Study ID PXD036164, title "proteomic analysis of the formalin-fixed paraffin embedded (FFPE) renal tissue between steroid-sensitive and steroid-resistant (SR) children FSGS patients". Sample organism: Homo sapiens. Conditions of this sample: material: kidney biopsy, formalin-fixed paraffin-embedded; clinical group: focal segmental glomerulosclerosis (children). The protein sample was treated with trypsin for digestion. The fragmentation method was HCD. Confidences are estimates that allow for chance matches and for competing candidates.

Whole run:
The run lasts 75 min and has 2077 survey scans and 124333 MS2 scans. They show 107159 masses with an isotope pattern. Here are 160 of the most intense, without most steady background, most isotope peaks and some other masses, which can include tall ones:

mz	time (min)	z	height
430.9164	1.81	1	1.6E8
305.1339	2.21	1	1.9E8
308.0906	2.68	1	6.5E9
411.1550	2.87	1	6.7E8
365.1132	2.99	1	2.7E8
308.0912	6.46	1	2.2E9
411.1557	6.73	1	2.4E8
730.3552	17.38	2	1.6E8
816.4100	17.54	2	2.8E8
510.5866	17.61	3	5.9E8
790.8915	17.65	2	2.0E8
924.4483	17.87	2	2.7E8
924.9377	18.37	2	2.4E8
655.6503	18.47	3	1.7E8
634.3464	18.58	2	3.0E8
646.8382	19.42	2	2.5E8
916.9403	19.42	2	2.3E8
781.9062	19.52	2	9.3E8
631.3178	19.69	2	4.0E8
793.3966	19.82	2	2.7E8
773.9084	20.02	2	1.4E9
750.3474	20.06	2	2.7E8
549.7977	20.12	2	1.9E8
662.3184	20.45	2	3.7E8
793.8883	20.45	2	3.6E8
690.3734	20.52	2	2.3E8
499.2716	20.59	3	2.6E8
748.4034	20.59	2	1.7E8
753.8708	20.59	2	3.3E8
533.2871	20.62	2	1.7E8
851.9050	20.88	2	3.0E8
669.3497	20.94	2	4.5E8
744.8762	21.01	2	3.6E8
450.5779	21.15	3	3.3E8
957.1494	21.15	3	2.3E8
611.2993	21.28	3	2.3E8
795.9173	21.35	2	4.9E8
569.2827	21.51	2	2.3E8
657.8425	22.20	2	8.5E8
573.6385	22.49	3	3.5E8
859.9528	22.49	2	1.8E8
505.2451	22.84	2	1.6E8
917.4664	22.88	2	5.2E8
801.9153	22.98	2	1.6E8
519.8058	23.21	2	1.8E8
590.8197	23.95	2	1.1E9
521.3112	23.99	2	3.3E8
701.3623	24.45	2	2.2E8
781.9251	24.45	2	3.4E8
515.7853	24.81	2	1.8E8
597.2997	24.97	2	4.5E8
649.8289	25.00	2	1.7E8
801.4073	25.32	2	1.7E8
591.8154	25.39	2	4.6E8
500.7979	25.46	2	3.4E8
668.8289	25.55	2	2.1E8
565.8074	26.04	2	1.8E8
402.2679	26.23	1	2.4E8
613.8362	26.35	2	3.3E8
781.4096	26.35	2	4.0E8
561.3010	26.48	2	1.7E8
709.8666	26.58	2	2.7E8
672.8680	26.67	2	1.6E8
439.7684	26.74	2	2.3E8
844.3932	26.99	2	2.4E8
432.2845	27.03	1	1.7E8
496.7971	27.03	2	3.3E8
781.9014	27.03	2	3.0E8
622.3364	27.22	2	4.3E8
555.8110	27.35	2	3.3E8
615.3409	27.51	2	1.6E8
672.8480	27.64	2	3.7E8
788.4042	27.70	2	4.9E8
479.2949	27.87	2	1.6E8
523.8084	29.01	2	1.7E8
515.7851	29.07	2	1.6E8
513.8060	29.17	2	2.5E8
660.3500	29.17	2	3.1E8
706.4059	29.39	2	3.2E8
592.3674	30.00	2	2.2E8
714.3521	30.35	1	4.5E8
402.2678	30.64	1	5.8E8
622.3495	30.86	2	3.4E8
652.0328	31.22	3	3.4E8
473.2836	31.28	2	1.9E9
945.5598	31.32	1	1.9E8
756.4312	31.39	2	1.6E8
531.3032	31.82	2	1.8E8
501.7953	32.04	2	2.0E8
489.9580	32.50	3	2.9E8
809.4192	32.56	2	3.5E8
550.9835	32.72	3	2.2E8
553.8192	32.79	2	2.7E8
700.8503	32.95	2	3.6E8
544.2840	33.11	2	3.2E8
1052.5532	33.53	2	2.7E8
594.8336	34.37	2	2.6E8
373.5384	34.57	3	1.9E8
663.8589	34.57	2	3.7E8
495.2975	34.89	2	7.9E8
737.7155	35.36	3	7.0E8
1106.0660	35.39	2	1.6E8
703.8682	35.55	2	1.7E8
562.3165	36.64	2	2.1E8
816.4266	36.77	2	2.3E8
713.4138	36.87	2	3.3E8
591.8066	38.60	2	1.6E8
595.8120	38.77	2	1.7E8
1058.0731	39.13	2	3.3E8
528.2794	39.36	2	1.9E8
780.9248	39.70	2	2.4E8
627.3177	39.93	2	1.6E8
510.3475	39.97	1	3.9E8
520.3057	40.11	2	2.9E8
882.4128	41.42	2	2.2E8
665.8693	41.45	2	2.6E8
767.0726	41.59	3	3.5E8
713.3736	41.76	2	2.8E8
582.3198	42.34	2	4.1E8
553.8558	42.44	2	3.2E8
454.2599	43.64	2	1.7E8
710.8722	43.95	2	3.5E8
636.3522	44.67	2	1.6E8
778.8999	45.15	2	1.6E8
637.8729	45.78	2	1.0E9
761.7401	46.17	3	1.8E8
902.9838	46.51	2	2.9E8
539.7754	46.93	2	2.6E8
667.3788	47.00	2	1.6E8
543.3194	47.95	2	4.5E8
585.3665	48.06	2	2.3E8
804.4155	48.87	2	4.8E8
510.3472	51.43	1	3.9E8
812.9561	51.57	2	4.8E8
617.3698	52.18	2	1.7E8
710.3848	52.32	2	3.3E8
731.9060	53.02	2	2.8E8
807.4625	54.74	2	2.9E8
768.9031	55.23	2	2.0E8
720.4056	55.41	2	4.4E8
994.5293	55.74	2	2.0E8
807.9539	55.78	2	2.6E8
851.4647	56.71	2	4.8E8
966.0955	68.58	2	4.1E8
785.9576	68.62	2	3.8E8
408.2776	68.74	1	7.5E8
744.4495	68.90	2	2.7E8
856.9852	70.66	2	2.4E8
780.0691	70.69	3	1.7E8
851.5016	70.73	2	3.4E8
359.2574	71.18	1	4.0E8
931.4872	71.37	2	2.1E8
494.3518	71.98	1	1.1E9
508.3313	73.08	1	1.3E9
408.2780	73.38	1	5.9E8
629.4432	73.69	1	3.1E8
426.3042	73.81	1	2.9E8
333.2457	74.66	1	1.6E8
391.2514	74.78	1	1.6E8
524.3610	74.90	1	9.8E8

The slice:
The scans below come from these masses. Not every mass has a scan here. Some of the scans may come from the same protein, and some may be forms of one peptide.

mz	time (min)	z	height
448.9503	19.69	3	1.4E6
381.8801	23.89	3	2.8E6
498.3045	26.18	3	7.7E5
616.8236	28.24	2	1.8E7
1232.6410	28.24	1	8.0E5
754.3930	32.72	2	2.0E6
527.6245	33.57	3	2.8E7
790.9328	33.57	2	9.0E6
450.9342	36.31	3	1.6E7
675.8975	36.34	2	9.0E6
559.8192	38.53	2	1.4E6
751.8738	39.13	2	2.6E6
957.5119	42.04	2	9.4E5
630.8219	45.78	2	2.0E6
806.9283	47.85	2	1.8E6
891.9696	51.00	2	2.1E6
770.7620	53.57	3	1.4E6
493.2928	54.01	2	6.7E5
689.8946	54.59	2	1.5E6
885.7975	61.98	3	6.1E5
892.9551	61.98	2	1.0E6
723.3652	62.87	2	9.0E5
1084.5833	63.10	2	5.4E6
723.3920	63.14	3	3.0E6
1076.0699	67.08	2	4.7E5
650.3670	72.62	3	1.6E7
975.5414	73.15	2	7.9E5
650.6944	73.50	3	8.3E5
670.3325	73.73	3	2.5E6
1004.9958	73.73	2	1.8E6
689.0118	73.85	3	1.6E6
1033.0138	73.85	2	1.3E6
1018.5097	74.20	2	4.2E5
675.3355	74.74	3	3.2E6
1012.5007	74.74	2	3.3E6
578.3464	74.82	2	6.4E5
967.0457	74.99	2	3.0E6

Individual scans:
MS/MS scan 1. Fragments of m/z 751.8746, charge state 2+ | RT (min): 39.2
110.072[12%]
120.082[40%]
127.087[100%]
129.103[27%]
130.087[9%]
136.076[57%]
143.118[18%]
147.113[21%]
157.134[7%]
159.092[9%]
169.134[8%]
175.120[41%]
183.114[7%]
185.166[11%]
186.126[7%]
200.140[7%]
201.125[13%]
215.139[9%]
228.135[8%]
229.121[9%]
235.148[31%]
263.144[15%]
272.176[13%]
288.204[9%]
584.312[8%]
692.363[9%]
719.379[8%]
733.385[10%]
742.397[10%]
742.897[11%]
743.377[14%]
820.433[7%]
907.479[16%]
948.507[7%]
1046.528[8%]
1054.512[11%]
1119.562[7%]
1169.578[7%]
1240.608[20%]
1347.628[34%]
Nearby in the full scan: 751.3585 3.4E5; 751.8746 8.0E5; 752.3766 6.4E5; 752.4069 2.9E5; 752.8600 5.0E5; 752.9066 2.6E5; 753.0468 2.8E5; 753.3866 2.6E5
Shortlist:
- YVADFSQFEQIR (confident)
Fragment ions: 136.076 Imm-Y, 175.120 y1, 120.082 Imm-F, 235.148 a2, 1240.608 y10, 907.479 y7, 263.144 b2, 1054.512 y8, 692.363 y5, 288.204 y2, 1169.578 y9, 820.433 y6

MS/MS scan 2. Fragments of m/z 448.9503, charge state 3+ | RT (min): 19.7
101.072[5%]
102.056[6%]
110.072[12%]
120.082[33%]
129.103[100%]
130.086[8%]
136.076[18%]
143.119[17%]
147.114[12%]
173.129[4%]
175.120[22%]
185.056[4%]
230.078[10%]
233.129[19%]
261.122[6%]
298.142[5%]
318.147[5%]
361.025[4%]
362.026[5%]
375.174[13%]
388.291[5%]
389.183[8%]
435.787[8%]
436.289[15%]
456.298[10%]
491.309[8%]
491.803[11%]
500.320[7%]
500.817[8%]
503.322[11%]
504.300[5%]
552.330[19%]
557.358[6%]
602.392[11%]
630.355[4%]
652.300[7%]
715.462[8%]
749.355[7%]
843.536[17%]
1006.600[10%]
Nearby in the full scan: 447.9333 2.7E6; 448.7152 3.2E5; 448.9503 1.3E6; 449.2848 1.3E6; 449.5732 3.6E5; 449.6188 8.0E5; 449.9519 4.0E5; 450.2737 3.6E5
Shortlist:
- LKPYGALVDK(me)VK (probable)
Fragment ions: 129.103 y1-H2O, 552.330 y10++, 136.076 Imm-Y, 843.536 y8, 147.114 y1, 503.322 y4, 602.392 y5, 1006.600 y9, 389.183 internal PYGA, 130.086 y1-NH3, 318.147 internal PYG, 388.291 y3

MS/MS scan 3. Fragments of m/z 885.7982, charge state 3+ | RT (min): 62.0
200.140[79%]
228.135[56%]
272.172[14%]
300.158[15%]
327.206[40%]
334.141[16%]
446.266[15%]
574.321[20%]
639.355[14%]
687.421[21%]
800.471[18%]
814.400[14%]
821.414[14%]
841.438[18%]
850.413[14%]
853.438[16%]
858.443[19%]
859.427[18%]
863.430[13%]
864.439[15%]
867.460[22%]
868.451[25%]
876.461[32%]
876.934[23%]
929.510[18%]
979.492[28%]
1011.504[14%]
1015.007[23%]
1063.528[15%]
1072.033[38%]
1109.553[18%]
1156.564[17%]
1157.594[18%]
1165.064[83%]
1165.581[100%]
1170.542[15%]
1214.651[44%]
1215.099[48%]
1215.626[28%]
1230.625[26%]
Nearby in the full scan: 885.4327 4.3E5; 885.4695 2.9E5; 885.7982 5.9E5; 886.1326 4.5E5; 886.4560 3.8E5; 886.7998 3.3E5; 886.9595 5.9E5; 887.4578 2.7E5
Shortlist:
- NLVWNAGALHYSDEVE(cam)IIQGLTR (unlikely)
- NLVWNAGALHYSDE(cam)VEIIQGLTR (unlikely)
- NLVWNAGALH(cam)YSDEVEIIQGLTR (unlikely)
Fragment ions for the leading candidate: 1165.064 y20++, 200.140 a2, 228.135 b2, 1214.651 y10, 327.206 b3, 1072.033 y19++, 979.492 y17++, 1015.007 y18++, 687.421 y6, 574.321 y5, 1156.564 y20-NH3++, 446.266 y4, 1063.528 y19-NH3++, 850.413 y14-NH3++

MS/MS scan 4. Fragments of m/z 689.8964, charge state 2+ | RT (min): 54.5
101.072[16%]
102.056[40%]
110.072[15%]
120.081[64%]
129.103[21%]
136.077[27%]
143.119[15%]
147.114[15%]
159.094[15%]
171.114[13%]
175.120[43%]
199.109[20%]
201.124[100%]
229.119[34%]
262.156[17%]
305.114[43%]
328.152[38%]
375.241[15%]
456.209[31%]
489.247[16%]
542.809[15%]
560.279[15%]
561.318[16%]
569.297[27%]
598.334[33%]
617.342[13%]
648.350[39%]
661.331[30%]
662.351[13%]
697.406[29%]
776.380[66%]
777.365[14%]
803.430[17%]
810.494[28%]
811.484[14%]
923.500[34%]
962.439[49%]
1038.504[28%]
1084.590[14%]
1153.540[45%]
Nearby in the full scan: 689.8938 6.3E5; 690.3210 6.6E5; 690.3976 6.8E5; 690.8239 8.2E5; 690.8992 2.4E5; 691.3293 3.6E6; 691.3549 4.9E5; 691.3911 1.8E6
Shortlist:
- (fo)-GLEQLLVGGSHLK (likely)
Fragment ions: 102.056 Imm-E, 328.152 b3, 598.334 y6, 456.209 b4, 697.406 y7, 810.494 y8, 569.297 b5, 129.103 y1-H2O, 199.109 b2, 101.072 Imm-Q, 147.114 y1, 110.072 Imm-H, 171.114 a2

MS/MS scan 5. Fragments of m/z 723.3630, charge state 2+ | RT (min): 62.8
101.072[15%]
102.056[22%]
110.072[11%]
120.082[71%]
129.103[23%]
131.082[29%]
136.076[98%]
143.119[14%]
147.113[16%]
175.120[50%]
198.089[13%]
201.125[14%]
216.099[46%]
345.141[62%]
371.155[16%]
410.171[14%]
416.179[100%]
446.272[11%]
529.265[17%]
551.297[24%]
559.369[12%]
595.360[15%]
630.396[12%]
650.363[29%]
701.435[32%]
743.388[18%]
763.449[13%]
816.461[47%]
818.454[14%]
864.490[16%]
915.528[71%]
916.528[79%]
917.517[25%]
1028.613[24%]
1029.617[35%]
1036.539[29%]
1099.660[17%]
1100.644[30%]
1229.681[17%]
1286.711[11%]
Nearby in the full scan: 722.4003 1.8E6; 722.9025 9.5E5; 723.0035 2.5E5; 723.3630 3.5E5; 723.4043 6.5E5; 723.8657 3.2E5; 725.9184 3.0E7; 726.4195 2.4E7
Shortlist:
- (fo)-AFYGDTLVTGFAR (probable)
Fragment ions: 136.076 Imm-Y, 120.082 Imm-F, 175.120 y1, 650.363 y6, 1036.539 y10, 551.297 y5, 864.490 y8, 410.171 b3, 763.449 y7

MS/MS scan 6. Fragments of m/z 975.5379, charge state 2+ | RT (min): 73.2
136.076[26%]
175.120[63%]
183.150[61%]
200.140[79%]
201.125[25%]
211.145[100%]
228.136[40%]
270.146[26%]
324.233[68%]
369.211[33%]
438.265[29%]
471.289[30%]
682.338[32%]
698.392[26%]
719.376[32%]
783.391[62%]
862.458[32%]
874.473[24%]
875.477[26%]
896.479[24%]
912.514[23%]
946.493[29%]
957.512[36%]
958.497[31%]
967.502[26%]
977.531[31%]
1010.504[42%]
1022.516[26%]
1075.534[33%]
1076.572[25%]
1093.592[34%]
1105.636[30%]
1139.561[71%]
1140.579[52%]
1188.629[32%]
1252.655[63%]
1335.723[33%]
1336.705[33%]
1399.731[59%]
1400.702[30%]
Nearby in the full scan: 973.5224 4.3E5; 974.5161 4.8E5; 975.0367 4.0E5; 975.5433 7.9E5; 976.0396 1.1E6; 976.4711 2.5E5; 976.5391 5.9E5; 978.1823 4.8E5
Shortlist:
- NIPLLFLQ(deam)NITGFM(ox)VGR (confident)
Fragment ions: 200.140 a2, 1139.561 y10, 324.233 internal IPL, 175.120 y1, 1252.655 y11, 783.391 y7, 1399.731 y12, 1010.504 y9, 228.136 b2, 1335.723 y12-CH4SO, 682.338 y6, 438.265 b4, 896.479 y8

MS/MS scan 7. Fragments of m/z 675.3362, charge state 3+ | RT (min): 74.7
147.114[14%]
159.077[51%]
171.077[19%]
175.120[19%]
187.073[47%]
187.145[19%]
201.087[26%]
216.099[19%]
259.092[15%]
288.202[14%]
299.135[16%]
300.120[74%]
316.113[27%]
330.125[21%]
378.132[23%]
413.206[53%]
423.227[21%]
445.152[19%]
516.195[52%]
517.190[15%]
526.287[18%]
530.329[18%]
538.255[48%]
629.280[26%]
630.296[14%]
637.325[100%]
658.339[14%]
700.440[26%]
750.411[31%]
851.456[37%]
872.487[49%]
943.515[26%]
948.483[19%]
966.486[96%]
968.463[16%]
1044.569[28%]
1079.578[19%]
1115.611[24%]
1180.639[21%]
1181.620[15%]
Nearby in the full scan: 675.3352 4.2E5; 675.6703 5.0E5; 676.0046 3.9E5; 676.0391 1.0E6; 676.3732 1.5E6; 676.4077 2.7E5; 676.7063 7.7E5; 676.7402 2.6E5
Shortlist:
- DAEEAISQTIDTIVDM(diox)IK (probable)
Fragment ions: 637.325 y5, 966.486 y8, 516.195 b5, 159.077 a2, 538.255 y4, 187.073 b2, 851.456 y7, 750.411 y6, 316.113 b3, 629.280 b6, 201.087 internal AE, 378.132 internal VDM(diox), 423.227 y3, 216.099 internal SQ, 948.483 y8-H2O, 1079.578 y9, 445.152 b4, 259.092 internal EE, 147.114 y1

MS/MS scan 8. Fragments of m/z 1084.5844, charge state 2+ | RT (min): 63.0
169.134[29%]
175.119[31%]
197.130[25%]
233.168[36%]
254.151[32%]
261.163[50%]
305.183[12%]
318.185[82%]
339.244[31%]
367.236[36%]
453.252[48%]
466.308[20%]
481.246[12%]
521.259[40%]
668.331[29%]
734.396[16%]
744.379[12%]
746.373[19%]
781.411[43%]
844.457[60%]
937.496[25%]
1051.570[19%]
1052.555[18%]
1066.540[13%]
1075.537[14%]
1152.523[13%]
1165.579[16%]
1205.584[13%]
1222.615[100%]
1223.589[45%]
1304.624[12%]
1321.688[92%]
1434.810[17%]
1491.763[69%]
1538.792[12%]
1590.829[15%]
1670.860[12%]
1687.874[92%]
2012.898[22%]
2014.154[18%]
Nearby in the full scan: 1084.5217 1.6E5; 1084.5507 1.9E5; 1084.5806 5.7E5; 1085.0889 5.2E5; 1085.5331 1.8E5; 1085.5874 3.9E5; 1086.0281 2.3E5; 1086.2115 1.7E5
Shortlist:
- IFGYPVGIVGNNGVLFSESAK (confident)
Fragment ions: 1222.615 y12, 1687.874 y17, 1321.688 y13, 318.185 b3, 1491.763 y15, 844.457 y17++, 261.163 b2, 453.252 a4, 781.411 y7, 521.259 y5, 233.168 a2, 367.236 internal PVGI, 254.151 internal PVG, 668.331 y6, 169.134 internal PV-CO, 937.496 y9, 197.130 internal PV, 466.308 internal PVGIV, 734.396 b7, 1165.579 y11, 1590.829 y16, 1205.584 y12-NH3, 1304.624 y13-NH3, 305.183 y3, 481.246 b4, 1670.860 y17-NH3

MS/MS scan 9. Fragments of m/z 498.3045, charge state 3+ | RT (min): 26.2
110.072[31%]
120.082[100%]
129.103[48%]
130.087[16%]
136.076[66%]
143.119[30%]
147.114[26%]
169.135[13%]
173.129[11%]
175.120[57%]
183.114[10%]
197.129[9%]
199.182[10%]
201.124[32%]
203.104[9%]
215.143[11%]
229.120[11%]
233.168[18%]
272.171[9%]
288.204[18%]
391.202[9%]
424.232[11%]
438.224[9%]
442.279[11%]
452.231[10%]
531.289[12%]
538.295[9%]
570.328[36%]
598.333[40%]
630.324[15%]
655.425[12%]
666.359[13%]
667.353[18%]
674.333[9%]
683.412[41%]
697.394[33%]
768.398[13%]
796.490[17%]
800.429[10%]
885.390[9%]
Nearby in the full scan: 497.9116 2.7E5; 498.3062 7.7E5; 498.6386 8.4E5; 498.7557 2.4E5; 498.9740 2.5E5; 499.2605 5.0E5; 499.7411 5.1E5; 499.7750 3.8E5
Shortlist:
- K(me)GLEQLLVGGSHLK (possible)
Fragment ions: 129.103 y1-H2O, 683.412 b6, 598.333 y6, 570.328 b5, 110.072 Imm-H, 147.114 y1, 796.490 b7, 130.087 y1-NH3, 183.114 b2-NH3

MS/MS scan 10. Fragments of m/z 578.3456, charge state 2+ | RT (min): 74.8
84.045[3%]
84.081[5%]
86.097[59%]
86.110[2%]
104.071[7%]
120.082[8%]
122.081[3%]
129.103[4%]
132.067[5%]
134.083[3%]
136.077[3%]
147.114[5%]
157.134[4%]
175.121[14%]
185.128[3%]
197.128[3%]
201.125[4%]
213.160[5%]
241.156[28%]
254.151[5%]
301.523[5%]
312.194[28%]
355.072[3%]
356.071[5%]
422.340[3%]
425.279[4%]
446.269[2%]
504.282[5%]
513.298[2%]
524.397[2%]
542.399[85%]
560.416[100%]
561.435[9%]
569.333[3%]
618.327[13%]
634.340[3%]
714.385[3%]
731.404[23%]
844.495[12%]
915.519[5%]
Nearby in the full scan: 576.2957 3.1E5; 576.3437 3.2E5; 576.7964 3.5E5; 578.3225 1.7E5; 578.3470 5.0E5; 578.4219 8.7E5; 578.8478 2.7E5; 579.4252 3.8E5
Shortlist:
- (fo)-LVALLNTLDR (probable)
Fragment ions: 86.097 Imm-L/I, 312.194 b3, 241.156 b2, 731.404 y6, 175.121 y1, 618.327 y5, 844.495 y7, 915.519 y8, 213.160 a2, 504.282 y4, 425.279 b4, 157.134 internal AL-CO, 714.385 y6-NH3, 569.333 precursor-H2O++, 185.128 internal AL

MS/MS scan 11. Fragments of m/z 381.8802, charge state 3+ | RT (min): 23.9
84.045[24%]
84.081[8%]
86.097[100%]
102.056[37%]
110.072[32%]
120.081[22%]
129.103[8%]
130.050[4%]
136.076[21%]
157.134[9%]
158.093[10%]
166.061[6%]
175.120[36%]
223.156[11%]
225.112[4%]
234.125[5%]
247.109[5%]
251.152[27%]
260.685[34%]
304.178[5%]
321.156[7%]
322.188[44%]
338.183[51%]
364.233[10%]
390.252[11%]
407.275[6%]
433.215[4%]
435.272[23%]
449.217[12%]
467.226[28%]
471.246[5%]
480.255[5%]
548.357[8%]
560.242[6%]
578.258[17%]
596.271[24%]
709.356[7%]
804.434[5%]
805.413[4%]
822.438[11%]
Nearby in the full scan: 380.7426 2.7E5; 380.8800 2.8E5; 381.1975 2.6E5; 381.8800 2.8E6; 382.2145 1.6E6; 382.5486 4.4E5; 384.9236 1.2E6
Shortlist:
- ALHLLEEYR (confident)
Fragment ions: 86.097 Imm-L/I, 338.183 y2, 322.188 b3, 102.056 Imm-E, 175.120 y1, 110.072 Imm-H, 467.226 y3, 251.152 internal LH, 84.045 Imm-E-H2O, 596.271 y4, 435.272 b4, 136.076 Imm-Y, 578.258 y4-H2O, 449.217 y3-H2O, 223.156 internal LH-CO, 822.438 y6, 364.233 internal LHL, 158.093 y1-NH3, 157.134 a2, 548.357 b5, 321.156 y2-NH3, 709.356 y5, 407.275 a4, 471.246 y7-H2O++, 804.434 y6-H2O, 304.178 b3-H2O, 480.255 y7++, 225.112 y3-H2O++, 805.413 y6-NH3

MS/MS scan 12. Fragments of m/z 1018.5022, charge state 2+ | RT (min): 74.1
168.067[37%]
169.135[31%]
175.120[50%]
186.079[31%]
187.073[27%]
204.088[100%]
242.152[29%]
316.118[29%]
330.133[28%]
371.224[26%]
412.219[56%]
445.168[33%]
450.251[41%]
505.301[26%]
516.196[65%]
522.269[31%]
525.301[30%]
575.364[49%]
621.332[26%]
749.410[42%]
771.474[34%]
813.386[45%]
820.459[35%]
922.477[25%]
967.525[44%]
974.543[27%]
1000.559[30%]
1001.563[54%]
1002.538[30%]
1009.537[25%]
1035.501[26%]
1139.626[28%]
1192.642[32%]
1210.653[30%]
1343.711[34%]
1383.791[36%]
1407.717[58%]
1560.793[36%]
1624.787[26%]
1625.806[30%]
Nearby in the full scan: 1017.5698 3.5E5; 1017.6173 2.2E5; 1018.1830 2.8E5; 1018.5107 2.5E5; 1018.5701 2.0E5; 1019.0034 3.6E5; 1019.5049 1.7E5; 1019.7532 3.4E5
Shortlist:
- DAEEAISQTIDT(fo)IVDM(ox)IK (unlikely)
- DAEEAISQT(fo)IDTIVDM(ox)IK (unlikely)
Fragment ions for the leading candidate: 516.196 b5, 1407.717 y12, 1343.711 y12-CH4SO, 445.168 b4, 1192.642 y10, 522.269 y4, 316.118 b3, 187.073 b2, 621.332 y5

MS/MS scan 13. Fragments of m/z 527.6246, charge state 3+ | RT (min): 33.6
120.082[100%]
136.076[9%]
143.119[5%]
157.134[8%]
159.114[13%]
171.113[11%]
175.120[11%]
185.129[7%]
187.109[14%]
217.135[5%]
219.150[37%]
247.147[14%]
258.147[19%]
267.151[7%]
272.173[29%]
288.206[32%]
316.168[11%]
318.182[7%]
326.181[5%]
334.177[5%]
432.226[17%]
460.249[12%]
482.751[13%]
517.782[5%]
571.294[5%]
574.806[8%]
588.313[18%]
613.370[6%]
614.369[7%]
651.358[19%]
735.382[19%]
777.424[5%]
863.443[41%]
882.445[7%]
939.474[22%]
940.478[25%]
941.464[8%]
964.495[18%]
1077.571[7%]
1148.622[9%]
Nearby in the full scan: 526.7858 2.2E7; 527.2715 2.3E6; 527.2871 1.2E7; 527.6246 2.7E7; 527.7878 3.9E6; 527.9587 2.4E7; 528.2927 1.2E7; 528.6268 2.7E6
Shortlist:
- VFSVAITPDHLEPR (confident)
Fragment ions: 120.082 Imm-F, 863.443 y7, 219.150 a2, 272.173 y2, 651.358 y5, 258.147 internal SVA, 964.495 y8, 432.226 y7++, 187.109 internal SV, 247.147 b2, 159.114 internal SV-CO, 482.751 y8++, 175.120 y1, 316.168 b3-H2O, 1148.622 y10, 574.806 y10++, 157.134 internal AI-CO, 185.129 internal AI, 1077.571 y9, 326.181 y5++, 334.177 b3
Apparently also in the isolation window: IGFFQGDIR (2+), giving 171.113 b2, 288.206 y2, 318.182 b3, 588.313 y5, 735.382 y6, 882.445 y7, 939.474 y8

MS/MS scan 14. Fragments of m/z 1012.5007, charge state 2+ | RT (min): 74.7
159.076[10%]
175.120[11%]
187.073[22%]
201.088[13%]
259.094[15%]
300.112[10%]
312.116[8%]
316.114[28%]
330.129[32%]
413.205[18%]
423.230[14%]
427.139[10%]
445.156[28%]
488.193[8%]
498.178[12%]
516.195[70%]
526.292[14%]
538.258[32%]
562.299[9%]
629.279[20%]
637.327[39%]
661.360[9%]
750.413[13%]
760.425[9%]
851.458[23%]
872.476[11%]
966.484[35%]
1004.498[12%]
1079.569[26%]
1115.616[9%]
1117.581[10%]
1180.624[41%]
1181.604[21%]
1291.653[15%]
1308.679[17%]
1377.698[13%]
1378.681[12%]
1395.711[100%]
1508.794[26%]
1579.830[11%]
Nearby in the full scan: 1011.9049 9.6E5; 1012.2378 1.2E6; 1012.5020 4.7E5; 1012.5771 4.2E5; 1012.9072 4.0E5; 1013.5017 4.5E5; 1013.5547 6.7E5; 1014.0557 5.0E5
The same neutral mass as scan 7, at another charge and at about the same time. Shared peaks include that scan's b6, y3, y4, y5, y6, y7, y8 and y9.
Shortlist:
- DAEEAISQTIDTIVDM(diox)IK (probable)
Fragment ions: 1395.711 y12, 516.195 b5, 1180.624 y10, 637.327 y5, 966.484 y8, 538.258 y4, 330.129 internal AEE, 445.156 b4, 316.114 b3, 1079.569 y9, 1508.794 y13, 851.458 y7, 187.073 b2, 629.279 b6, 1308.679 y11, 1291.653 y11-NH3, 259.094 internal EE, 423.230 y3, 1377.698 y12-H2O, 201.088 internal AE, 750.413 y6, 498.178 b5-H2O, 1378.681 y12-NH3, 1579.830 y14, 159.076 a2

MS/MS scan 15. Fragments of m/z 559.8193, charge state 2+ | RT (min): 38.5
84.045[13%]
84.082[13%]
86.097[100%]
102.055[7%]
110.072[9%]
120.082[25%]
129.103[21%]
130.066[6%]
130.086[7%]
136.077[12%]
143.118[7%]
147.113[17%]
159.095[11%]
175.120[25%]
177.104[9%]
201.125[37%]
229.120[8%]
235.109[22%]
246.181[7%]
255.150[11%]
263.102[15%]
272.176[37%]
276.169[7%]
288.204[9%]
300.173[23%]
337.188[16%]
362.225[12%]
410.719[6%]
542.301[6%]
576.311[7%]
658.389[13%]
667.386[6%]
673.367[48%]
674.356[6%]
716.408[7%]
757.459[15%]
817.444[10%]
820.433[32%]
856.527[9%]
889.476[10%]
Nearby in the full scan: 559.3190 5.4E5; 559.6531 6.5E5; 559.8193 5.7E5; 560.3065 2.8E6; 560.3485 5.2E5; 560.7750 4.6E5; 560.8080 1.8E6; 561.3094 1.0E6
Shortlist:
- DFVVK(fo)VIDR (probable)
Fragment ions: 86.097 Imm-L/I, 175.120 y1, 120.082 Imm-F, 235.109 a2, 263.102 b2, 757.459 y6, 658.389 y5, 856.527 y7, 716.408 b6

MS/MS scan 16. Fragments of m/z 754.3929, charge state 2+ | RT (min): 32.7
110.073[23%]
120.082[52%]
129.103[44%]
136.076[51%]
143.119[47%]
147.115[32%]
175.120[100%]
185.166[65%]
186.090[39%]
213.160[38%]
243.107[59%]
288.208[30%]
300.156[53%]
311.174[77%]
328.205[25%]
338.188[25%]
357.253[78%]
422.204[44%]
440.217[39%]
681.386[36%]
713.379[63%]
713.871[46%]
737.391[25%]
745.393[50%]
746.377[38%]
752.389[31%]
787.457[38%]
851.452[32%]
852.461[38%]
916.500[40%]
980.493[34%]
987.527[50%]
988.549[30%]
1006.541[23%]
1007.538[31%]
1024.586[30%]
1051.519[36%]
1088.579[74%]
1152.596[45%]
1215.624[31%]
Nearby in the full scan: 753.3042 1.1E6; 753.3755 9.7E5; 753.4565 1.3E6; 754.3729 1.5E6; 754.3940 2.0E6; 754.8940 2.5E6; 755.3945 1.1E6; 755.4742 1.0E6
Shortlist:
- QGGITAEVM(ox)M(ox)GILR (confident)
Fragment ions: 175.120 y1, 1088.579 y10-CH4SO, 243.107 b3, 300.156 internal AEV, 745.393 precursor-H2O++, 1152.596 y10, 916.500 y8-CH4SO, 186.090 b2, 440.217 b5-NH3, 787.457 y7-CH4SO, 1051.519 y9, 980.493 y8, 851.452 y7, 752.389 y6, 288.208 y2, 338.188 b4-H2O

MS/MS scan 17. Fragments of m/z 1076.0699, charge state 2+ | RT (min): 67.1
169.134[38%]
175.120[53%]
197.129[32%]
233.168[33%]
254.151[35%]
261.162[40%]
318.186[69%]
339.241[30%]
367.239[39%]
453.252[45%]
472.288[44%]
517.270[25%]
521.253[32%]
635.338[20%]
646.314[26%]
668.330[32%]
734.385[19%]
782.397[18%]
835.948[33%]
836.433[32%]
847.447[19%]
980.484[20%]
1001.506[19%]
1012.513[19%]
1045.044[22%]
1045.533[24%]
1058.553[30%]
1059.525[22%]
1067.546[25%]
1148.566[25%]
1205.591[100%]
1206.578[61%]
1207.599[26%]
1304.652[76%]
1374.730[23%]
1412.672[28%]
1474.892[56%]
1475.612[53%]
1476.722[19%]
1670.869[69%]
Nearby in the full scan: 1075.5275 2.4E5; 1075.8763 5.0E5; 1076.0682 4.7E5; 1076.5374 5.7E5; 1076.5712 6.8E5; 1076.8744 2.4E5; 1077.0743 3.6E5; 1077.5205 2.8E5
Shortlist:
- IFGYPVGIVGN(-nh3)NGVLFSESAK (unlikely)
- IFGYPVGIVGNN(-nh3)GVLFSESAK (unlikely)
Fragment ions for the leading candidate: 1205.591 y12, 1304.652 y13, 1670.869 y17, 318.186 b3, 261.162 b2, 367.239 internal PVGI, 169.134 internal PV-CO, 254.151 internal PVG, 233.168 a2, 835.948 y17++, 197.129 internal PV, 521.253 y5, 668.330 y6, 517.270 y10-H2O++, 1067.546 precursor-NH3++, 1148.566 y11, 734.385 b7

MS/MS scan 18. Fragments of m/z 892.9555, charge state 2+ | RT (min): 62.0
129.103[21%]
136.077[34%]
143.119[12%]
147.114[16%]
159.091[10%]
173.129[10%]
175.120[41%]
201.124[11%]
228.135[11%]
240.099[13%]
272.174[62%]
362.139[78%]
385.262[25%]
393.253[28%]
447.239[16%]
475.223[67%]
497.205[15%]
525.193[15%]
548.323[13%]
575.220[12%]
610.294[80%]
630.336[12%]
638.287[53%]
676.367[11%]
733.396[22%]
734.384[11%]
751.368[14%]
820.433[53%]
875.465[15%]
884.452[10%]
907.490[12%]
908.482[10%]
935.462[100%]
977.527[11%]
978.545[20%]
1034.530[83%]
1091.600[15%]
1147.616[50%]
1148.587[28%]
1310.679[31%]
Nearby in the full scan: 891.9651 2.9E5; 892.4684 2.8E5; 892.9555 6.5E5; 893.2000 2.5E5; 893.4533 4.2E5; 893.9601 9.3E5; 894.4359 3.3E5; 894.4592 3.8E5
Shortlist:
- LPC(triox)IYLVDSGGAYLPR (probable)
Fragment ions: 935.462 y9, 1034.530 y10, 610.294 a5, 362.139 b3, 475.223 b4, 272.174 y2, 638.287 b5, 820.433 y8, 1147.616 y11, 175.120 y1, 136.077 Imm-Y, 1310.679 y12, 385.262 y3, 733.396 y7, 751.368 b6, 548.323 y4

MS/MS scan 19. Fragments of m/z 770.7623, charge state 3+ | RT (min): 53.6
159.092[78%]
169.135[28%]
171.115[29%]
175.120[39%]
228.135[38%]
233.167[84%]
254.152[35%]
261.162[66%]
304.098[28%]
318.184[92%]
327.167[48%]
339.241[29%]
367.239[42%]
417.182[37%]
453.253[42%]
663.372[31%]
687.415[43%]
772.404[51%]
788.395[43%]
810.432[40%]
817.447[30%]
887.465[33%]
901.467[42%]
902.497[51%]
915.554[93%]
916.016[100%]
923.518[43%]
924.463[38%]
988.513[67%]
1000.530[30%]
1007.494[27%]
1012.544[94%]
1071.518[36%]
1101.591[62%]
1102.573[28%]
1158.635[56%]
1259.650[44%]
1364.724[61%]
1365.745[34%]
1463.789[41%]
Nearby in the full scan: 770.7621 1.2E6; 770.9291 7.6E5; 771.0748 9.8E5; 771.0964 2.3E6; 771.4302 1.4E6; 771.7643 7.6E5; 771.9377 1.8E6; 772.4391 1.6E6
Shortlist:
- IFGYPVGIVGNNGVLFSESAK(me)K (unlikely)
- IFGYPVGIVGNNGVLFSE(me)SAKK (unlikely)
Fragment ions for the leading candidate: 318.184 b3, 233.167 a2, 988.513 y19-NH3++, 261.162 b2, 1364.724 y13, 923.518 y8, 453.253 y8-H2O++, 1463.789 y14, 810.432 y7, 254.152 internal PVG, 663.372 y6, 817.447 y16++

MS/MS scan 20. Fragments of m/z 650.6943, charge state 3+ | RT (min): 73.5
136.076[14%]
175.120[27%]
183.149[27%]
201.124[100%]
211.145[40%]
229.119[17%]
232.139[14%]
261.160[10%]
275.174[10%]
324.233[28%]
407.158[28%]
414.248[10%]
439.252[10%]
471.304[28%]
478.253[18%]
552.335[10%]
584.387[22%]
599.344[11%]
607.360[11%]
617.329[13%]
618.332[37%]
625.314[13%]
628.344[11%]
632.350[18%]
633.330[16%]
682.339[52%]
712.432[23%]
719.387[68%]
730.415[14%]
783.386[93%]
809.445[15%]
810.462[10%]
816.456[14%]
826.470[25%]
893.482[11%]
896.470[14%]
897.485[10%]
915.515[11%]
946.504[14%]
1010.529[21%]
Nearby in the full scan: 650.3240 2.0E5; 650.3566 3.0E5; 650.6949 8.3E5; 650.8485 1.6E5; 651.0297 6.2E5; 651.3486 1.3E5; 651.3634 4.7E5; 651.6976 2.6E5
Same neutral mass as scan 6, at another charge and at about the same time. A modification may sit on another residue here, which would move the fragments between the two sites. Recurring here: that scan's y1, y6, y7 and y8.
Shortlist:
- N(deam)IPLLFLQNITGFM(ox)VGR (probable)
Fragment ions: 201.124 a2, 783.386 y7, 719.387 y7-CH4SO, 682.339 y6, 211.145 internal IP, 175.120 y1, 183.149 internal IP-CO, 584.387 internal PLLFL, 478.253 y4, 229.119 b2, 232.139 y2, 896.470 y8, 617.329 y11-H2O++, 625.314 y5, 439.252 b4, 414.248 y4-CH4SO, 261.160 internal LF, 552.335 b5

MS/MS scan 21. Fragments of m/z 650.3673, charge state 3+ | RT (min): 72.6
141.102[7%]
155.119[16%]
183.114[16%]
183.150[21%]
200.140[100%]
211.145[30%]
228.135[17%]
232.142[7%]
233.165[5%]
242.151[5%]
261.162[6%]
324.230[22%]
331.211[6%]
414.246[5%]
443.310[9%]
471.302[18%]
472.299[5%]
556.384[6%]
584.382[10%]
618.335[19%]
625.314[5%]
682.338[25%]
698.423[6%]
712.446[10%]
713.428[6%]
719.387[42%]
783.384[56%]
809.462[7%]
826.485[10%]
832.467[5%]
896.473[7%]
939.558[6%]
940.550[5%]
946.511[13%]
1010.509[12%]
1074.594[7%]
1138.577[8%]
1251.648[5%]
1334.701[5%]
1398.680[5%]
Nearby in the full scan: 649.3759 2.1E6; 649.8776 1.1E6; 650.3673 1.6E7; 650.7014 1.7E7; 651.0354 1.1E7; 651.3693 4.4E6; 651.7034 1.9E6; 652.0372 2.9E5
Compared with scan 20, this peptide measures about 0.98 Da lighter. Shared peaks include scan 20's y2, y5, y6, y7 and y8. Moved by the same mass: that scan's b2 to 228.135.
Shortlist:
- NIPLLFLQNITGFM(ox)VGR (confident)
Fragment ions: 200.140 a2, 783.384 y7, 719.387 y7-CH4SO, 211.145 internal IP, 682.338 y6, 324.230 internal IPL, 183.150 internal IP-CO, 618.335 y6-CH4SO, 228.135 b2, 946.511 y9-CH4SO, 1010.509 y9, 712.446 internal PLLFLQ, 584.382 internal PLLFL, 1138.577 y10, 896.473 y8, 232.142 y2, 331.211 y3, 261.162 internal LF, 698.423 b6, 939.558 b8, 1251.648 y11, 832.467 y8-CH4SO, 625.314 y5, 242.151 internal LQ, 414.246 y4-CH4SO, 233.165 internal LF-CO

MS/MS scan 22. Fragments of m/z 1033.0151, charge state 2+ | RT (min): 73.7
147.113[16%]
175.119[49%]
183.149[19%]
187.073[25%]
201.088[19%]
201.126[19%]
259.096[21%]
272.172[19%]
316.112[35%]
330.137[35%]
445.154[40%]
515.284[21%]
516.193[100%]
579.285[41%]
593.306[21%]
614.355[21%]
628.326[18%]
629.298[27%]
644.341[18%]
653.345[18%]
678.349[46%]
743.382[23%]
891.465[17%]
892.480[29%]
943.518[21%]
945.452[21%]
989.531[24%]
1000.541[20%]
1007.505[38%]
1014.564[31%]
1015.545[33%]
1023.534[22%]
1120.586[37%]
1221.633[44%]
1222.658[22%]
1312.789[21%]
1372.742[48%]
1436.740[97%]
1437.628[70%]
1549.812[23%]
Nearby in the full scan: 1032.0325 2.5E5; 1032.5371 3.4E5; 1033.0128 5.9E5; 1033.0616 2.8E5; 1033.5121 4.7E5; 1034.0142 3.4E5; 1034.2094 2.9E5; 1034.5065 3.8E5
Against scan 14, this peptide measures about 41.03 Da heavier. Shared peaks include that scan's b2, b3, b4 and b5. Shifted by that mass: that scan's y4 to 579.285, y5 to 678.349, y7 to 892.480, y8 to 1007.505, y9 to 1120.586.
Shortlist:
- DAEEAISQTIDTIVD(cam)M(ox)IK (likely)
Fragment ions: 516.193 b5, 1436.740 y12, 678.349 y5, 1221.633 y10, 579.285 y4, 445.154 b4, 1007.505 y8, 1120.586 y9, 316.112 b3, 892.480 y7, 187.073 b2, 1549.812 y13, 515.284 y4-CH4SO, 201.088 internal AE, 147.113 y1

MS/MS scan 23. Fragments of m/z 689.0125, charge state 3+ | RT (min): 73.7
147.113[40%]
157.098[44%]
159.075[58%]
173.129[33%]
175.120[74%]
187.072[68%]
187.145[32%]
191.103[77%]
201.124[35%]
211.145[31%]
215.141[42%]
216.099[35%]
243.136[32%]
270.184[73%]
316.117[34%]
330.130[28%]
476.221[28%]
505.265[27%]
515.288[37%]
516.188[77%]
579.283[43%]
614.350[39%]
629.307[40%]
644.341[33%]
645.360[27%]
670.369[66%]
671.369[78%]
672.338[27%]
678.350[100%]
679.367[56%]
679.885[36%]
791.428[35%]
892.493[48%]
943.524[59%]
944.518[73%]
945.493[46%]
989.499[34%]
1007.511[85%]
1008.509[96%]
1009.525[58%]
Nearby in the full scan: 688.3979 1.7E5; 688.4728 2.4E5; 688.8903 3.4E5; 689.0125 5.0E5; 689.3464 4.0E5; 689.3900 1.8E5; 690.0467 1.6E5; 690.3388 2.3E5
Against scan 14, this peptide measures about 41.03 Da heavier. The peaks in common include scan 14's b2, b3 and b5. Moved by the same mass: scan 14's y4 to 579.283, y5 to 678.350, y6 to 791.428, y7 to 892.493, y8 to 1007.511.
Shortlist:
- DAEEAISQTIDTIVD(cam)M(ox)IK (likely)
Fragment ions: 678.350 y5, 1008.509 y8 M+1, 1007.511 y8, 516.188 b5, 187.072 b2, 159.075 a2, 892.493 y7, 579.283 y4, 147.113 y1, 614.350 y5-CH4SO, 515.288 y4-CH4SO, 791.428 y6, 316.117 b3, 989.499 y8-H2O, 330.130 internal AEE

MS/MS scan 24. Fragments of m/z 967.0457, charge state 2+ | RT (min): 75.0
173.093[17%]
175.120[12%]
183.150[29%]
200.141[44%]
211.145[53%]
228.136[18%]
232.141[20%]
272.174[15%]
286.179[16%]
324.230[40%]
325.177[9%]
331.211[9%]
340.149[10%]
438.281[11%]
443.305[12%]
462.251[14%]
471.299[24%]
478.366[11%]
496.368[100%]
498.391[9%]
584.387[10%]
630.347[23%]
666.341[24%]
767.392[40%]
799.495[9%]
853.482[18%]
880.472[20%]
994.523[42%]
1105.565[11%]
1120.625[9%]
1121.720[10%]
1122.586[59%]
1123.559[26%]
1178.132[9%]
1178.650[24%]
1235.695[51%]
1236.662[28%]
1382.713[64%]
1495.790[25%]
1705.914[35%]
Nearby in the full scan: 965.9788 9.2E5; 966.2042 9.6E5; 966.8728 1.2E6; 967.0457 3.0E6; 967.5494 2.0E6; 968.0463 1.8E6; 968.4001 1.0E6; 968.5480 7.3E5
Against scan 21, the neutral mass is about 16.00 Da lighter. Shared peaks include that scan's b2, y2 and y3. Moved by the same mass: that scan's y6 to 666.341, y7 to 767.392, y8 to 880.472, y9 to 994.523, y10 to 1122.586.
Shortlist:
- NIPLLFLQNITGFMVGR (confident)
Fragment ions: 1382.713 y12, 1122.586 y10, 211.145 internal IP, 200.141 a2, 994.523 y9, 324.230 internal IPL, 767.392 y7, 183.150 internal IP-CO, 471.299 internal PLLF, 666.341 y6, 232.141 y2, 880.472 y8, 853.482 y15++, 228.136 b2, 462.251 y4, 175.120 y1, 1105.565 y10-NH3, 584.387 internal PLLFL, 331.211 y3

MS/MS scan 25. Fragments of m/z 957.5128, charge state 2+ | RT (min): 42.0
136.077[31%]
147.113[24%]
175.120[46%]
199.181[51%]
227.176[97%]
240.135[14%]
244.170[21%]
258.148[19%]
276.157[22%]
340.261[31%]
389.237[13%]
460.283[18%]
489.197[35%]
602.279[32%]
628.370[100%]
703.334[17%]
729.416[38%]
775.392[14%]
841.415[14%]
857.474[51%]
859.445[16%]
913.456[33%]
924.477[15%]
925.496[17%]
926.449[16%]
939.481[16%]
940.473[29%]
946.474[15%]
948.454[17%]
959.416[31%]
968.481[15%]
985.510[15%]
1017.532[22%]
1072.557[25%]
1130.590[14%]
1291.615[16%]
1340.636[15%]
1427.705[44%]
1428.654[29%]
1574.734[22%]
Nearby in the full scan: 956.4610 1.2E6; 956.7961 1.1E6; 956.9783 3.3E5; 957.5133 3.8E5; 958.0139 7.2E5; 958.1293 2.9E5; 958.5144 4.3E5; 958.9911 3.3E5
Shortlist:
- LLLFSD(-h2o)GNSQGATPAAIEK (probable)
Fragment ions: 628.370 y6, 227.176 b2, 857.474 y9, 199.181 a2, 729.416 y7, 340.261 b3, 1072.557 y11, 147.113 y1, 276.157 y2, 1574.734 y16, 258.148 y2-H2O, 460.283 y4, 1340.636 y14, 240.135 internal PAA, 389.237 y3

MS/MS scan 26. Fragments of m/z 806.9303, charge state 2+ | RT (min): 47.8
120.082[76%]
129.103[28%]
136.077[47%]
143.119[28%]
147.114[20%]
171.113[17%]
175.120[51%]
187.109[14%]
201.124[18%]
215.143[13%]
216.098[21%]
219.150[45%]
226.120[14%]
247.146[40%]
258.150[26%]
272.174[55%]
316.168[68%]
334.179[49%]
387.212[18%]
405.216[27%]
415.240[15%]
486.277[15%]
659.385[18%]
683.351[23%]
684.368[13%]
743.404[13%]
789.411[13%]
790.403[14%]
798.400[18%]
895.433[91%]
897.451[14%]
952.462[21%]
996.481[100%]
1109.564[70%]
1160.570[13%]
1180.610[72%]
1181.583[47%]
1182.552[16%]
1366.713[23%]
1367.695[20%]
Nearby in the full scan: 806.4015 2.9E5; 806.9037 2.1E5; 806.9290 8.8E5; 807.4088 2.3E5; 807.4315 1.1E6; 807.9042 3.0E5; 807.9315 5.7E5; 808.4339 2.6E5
Shortlist:
- VFSVAITP(ox)DH(ox)LEPR (unlikely)
- VFSVAITPDH(ox)LEP(ox)R (unlikely)
Fragment ions for the leading candidate: 996.481 y8, 895.433 y7, 120.082 Imm-F, 1180.610 y10, 1109.564 y9, 316.168 b3-H2O, 272.174 y2, 175.120 y1, 334.179 b3, 219.150 a2, 247.146 b2, 143.119 internal VA-CO, 405.216 internal FSVA, 1366.713 y12, 171.113 internal VA, 415.240 b4-H2O, 486.277 b5-H2O, 187.109 internal SV

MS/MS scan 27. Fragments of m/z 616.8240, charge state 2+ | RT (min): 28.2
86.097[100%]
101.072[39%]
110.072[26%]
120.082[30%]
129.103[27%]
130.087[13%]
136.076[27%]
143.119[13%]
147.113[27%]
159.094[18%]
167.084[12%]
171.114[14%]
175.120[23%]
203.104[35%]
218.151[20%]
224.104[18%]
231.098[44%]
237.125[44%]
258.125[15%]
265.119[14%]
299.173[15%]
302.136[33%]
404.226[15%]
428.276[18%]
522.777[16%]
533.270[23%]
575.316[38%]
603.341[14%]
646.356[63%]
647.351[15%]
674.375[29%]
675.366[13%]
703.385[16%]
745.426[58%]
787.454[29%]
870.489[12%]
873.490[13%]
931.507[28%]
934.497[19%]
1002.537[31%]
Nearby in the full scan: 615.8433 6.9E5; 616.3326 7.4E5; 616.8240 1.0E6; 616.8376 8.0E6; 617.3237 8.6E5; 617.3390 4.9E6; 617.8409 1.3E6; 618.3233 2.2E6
Shortlist:
- TEAWVLETAGR (confident)
Fragment ions: 86.097 Imm-L/I, 646.356 y6, 745.426 y7, 231.098 b2, 203.104 a2, 302.136 b3, 1002.537 y9, 931.507 y8, 175.120 y1, 533.270 y5, 159.094 Imm-W, 258.125 internal AW, 404.226 y4

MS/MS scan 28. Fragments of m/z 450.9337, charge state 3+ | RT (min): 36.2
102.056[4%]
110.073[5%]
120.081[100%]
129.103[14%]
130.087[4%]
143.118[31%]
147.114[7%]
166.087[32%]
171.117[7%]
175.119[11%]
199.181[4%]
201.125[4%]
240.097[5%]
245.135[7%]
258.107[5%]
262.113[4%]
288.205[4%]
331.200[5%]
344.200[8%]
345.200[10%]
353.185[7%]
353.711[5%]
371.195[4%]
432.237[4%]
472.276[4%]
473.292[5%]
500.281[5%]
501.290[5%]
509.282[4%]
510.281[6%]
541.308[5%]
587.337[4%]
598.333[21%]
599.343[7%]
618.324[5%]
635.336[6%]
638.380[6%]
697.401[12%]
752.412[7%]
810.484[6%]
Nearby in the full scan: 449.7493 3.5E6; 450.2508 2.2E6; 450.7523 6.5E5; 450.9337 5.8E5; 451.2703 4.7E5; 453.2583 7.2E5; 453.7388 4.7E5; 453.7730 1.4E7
Shortlist:
- GLEQLLVGGSHLK (probable)
Fragment ions: 143.118 a2, 598.333 y6, 129.103 y1-H2O, 697.401 y7, 353.185 internal LEQ-H2O, 171.117 b2, 147.114 y1, 638.380 y12-H2O++, 810.484 b8, 110.073 Imm-H, 541.308 b5, 371.195 internal LEQ, 102.056 Imm-E, 130.087 y1-NH3

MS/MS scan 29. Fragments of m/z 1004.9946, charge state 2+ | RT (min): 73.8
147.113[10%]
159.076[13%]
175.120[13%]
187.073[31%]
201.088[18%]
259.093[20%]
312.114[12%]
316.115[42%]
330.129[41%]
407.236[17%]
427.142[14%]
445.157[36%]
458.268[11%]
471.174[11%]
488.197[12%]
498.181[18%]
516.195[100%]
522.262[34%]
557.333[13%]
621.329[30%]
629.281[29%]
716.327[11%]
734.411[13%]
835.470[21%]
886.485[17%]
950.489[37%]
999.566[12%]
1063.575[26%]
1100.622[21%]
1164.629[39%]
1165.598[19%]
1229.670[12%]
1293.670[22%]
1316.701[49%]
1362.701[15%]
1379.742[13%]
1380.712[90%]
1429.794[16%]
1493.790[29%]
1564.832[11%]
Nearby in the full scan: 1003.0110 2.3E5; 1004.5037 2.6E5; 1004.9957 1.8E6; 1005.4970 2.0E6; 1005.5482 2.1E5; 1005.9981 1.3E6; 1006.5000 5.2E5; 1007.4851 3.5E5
Against scan 7, the neutral mass is about 15.01 Da lighter. Recurring here: scan 7's b2, b3, b4, b5, b6 and y1.
Shortlist:
- DAEEAISQ(deam)TIDTIVDM(ox)IK (confident)
Fragment ions: 516.195 b5, 1380.712 y12, 1316.701 y12-CH4SO, 316.115 b3, 330.129 internal AEE, 1164.629 y10, 950.489 y8, 445.157 b4, 522.262 y4, 187.073 b2, 621.329 y5, 1493.790 y13, 629.281 b6, 1063.575 y9, 1293.670 y11, 1100.622 y10-CH4SO, 835.470 y7, 259.093 internal EE, 201.088 internal AE, 498.181 b5-H2O, 407.236 y3, 1429.794 y13-CH4SO, 1362.701 y12-H2O, 427.142 b4-H2O, 557.333 y5-CH4SO, 734.411 y6, 159.076 a2, 1229.670 y11-CH4SO, 1564.832 y14, 147.113 y1

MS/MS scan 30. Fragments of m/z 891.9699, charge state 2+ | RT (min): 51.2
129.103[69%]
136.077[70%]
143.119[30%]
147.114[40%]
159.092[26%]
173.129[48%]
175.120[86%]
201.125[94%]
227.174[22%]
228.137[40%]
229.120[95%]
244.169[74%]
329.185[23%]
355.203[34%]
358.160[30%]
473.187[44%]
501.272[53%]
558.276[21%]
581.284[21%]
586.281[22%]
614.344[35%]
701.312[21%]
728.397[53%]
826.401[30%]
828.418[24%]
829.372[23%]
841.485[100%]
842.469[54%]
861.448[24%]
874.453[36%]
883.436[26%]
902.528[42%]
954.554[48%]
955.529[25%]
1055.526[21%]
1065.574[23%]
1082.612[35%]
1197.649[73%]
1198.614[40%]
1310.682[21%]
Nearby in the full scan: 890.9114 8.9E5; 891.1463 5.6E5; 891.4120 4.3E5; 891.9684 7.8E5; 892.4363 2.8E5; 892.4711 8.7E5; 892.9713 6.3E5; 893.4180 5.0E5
Shortlist:
- VEEDLDQILNLGAEPK (confident)
Fragment ions: 841.485 y8, 229.120 b2, 201.125 a2, 244.169 y2, 1197.649 y11, 129.103 y1-H2O, 501.272 y5, 728.397 y7, 954.554 y9, 473.187 b4, 228.137 internal LN, 147.114 y1, 1082.612 y10, 614.344 y6, 355.203 y3-H2O, 358.160 b3, 883.436 precursor-NH3++, 829.372 b7, 1065.574 y10-NH3, 227.174 internal IL, 586.281 b5, 1055.526 b9, 558.276 a5, 701.312 b6

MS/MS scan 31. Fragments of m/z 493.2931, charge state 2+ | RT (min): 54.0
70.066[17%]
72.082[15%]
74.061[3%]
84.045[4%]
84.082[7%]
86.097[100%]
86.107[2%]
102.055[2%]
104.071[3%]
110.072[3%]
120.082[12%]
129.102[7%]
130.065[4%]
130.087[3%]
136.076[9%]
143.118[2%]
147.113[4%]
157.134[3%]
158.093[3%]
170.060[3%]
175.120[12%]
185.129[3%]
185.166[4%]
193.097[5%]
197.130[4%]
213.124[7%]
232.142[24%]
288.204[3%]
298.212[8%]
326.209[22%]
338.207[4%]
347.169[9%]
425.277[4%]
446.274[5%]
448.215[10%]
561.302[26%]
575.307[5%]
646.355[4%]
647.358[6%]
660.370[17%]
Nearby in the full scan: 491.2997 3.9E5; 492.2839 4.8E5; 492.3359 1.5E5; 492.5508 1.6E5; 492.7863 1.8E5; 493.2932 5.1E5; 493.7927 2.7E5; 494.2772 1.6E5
Shortlist:
- (fo)-IALVITDGR (probable)
Fragment ions: 86.097 Imm-L/I, 561.302 y5, 232.142 y2, 326.209 b3, 660.370 y6, 72.082 Imm-V, 175.120 y1, 448.215 y4, 347.169 y3, 298.212 a3, 213.124 b2, 425.277 b4, 185.129 a2, 74.061 Imm-T, 158.093 y1-NH3

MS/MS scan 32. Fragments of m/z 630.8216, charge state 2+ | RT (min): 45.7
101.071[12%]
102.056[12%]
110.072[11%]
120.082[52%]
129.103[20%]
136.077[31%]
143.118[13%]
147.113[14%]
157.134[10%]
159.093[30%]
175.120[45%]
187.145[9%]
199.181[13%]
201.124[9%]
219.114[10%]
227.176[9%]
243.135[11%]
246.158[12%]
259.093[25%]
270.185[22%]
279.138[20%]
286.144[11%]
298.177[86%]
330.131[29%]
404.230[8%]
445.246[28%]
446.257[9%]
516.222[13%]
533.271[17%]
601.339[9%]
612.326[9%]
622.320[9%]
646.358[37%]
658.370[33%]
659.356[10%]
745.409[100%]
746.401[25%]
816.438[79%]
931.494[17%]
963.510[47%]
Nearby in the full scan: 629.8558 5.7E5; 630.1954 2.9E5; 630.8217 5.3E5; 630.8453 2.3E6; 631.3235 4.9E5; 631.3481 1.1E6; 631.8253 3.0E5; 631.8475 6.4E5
Relative to scan 27, the neutral mass is about 28.00 Da heavier. Shared peaks include scan 27's y1, y4, y5, y6, y7 and y8. Moved by the same mass: that scan's b2 to 259.093, b3 to 330.131.
Shortlist:
- (fo)-TEAWVLETAGR (likely)
Fragment ions: 745.409 y7, 175.120 y1, 646.358 y6, 159.093 Imm-W, 330.131 b3, 259.093 b2, 533.271 y5, 931.494 y8, 102.056 a1, 404.230 y4

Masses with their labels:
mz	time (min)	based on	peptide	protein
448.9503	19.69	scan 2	LKPYGALVDK(me)VK	COL6A1
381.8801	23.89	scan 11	ALHLLEEYR	DLG1
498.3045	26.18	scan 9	K(me)GLEQLLVGGSHLK (only a guess)	COL6A1, if the peptide is right
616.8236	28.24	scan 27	TEAWVLETAGR	SCRN2
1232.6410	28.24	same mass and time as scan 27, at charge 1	TEAWVLETAGR	SCRN2
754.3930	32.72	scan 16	QGGITAEVM(ox)M(ox)GILR	SCRN2
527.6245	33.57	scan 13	VFSVAITPDHLEPR	COL6A1
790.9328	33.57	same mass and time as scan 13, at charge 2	VFSVAITPDHLEPR	COL6A1
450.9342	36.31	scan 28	GLEQLLVGGSHLK	COL6A1
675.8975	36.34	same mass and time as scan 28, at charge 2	GLEQLLVGGSHLK	COL6A1
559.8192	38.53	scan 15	DFVVK(fo)VIDR	COL6A1
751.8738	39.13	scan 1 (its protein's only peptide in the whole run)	YVADFSQFEQIR	KCNJ15 (rests on one peptide)
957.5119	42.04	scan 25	LLLFSD(-h2o)GNSQGATPAAIEK	COL6A1
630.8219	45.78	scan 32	(fo)-TEAWVLETAGR (uncertain)	SCRN2, if the peptide is right
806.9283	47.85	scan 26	VFSVAITP(ox)DH(ox)LEPR (only a guess)	COL6A1, if the peptide is right
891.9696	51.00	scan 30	VEEDLDQILNLGAEPK	HS1BP3
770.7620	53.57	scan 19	IFGYPVGIVGNNGVLFSESAK(me)K (only a guess)	MCCC2, if the peptide is right
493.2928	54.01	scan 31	(fo)-IALVITDGR	COL6A1
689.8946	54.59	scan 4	(fo)-GLEQLLVGGSHLK (uncertain)	COL6A1, if the peptide is right
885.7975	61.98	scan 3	NLVWNAGALHYSDEVE(cam)IIQGLTR (only a guess)	COL6A1, if the peptide is right
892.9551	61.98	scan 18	LPC(triox)IYLVDSGGAYLPR	MCCC2
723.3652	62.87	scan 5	(fo)-AFYGDTLVTGFAR	MCCC2
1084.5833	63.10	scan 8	IFGYPVGIVGNNGVLFSESAK	MCCC2
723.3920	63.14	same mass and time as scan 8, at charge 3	IFGYPVGIVGNNGVLFSESAK	MCCC2
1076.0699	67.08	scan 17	IFGYPVGIVGN(-nh3)NGVLFSESAK (only a guess)	MCCC2, if the peptide is right
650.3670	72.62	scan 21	NIPLLFLQNITGFM(ox)VGR	MCCC2
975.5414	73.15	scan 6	NIPLLFLQ(deam)NITGFM(ox)VGR	MCCC2
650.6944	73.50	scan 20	N(deam)IPLLFLQNITGFM(ox)VGR	MCCC2
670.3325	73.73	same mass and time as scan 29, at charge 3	DAEEAISQ(deam)TIDTIVDM(ox)IK	COL6A1
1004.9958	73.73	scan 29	DAEEAISQ(deam)TIDTIVDM(ox)IK	COL6A1
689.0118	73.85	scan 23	DAEEAISQTIDTIVD(cam)M(ox)IK (uncertain)	COL6A1, if the peptide is right
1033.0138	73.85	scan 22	DAEEAISQTIDTIVD(cam)M(ox)IK (uncertain)	COL6A1, if the peptide is right
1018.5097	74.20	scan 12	DAEEAISQTIDT(fo)IVDM(ox)IK (only a guess)	COL6A1, if the peptide is right
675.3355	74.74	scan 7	DAEEAISQTIDTIVDM(diox)IK	COL6A1
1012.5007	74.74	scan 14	DAEEAISQTIDTIVDM(diox)IK	COL6A1
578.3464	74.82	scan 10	(fo)-LVALLNTLDR	PTPA
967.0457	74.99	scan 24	NIPLLFLQNITGFMVGR	MCCC2

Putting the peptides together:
- Scans 2, 7, 13, 14, 15, 25, 28, 29 and 31: 7 peptides of Collagen alpha-1(VI) chain (COL6A1, P12109). These scans cover residues 52-63, 136-148, 186-199, 223-240, 636-644, 723-731 and 939-957 of its 1028 residues. Scans 3, 4, 9, 12, 22, 23 and 26 may belong here too.
- Scans 5, 6, 8, 18, 20, 21 and 24: 4 peptides of Methylcrotonoyl-CoA carboxylase beta chain, mitochondrial (MCCC2, Q9HCC0). These scans cover residues 165-180, 349-382 and 395-411 of its 563 residues. Scans 17 and 19 may belong here too.
- Scans 16 and 27: 2 peptides of Secernin-2 (SCRN2, Q96FV2). These scans cover residues 167-177 and 257-270 of its 425 residues. Scan 32 may belong here too.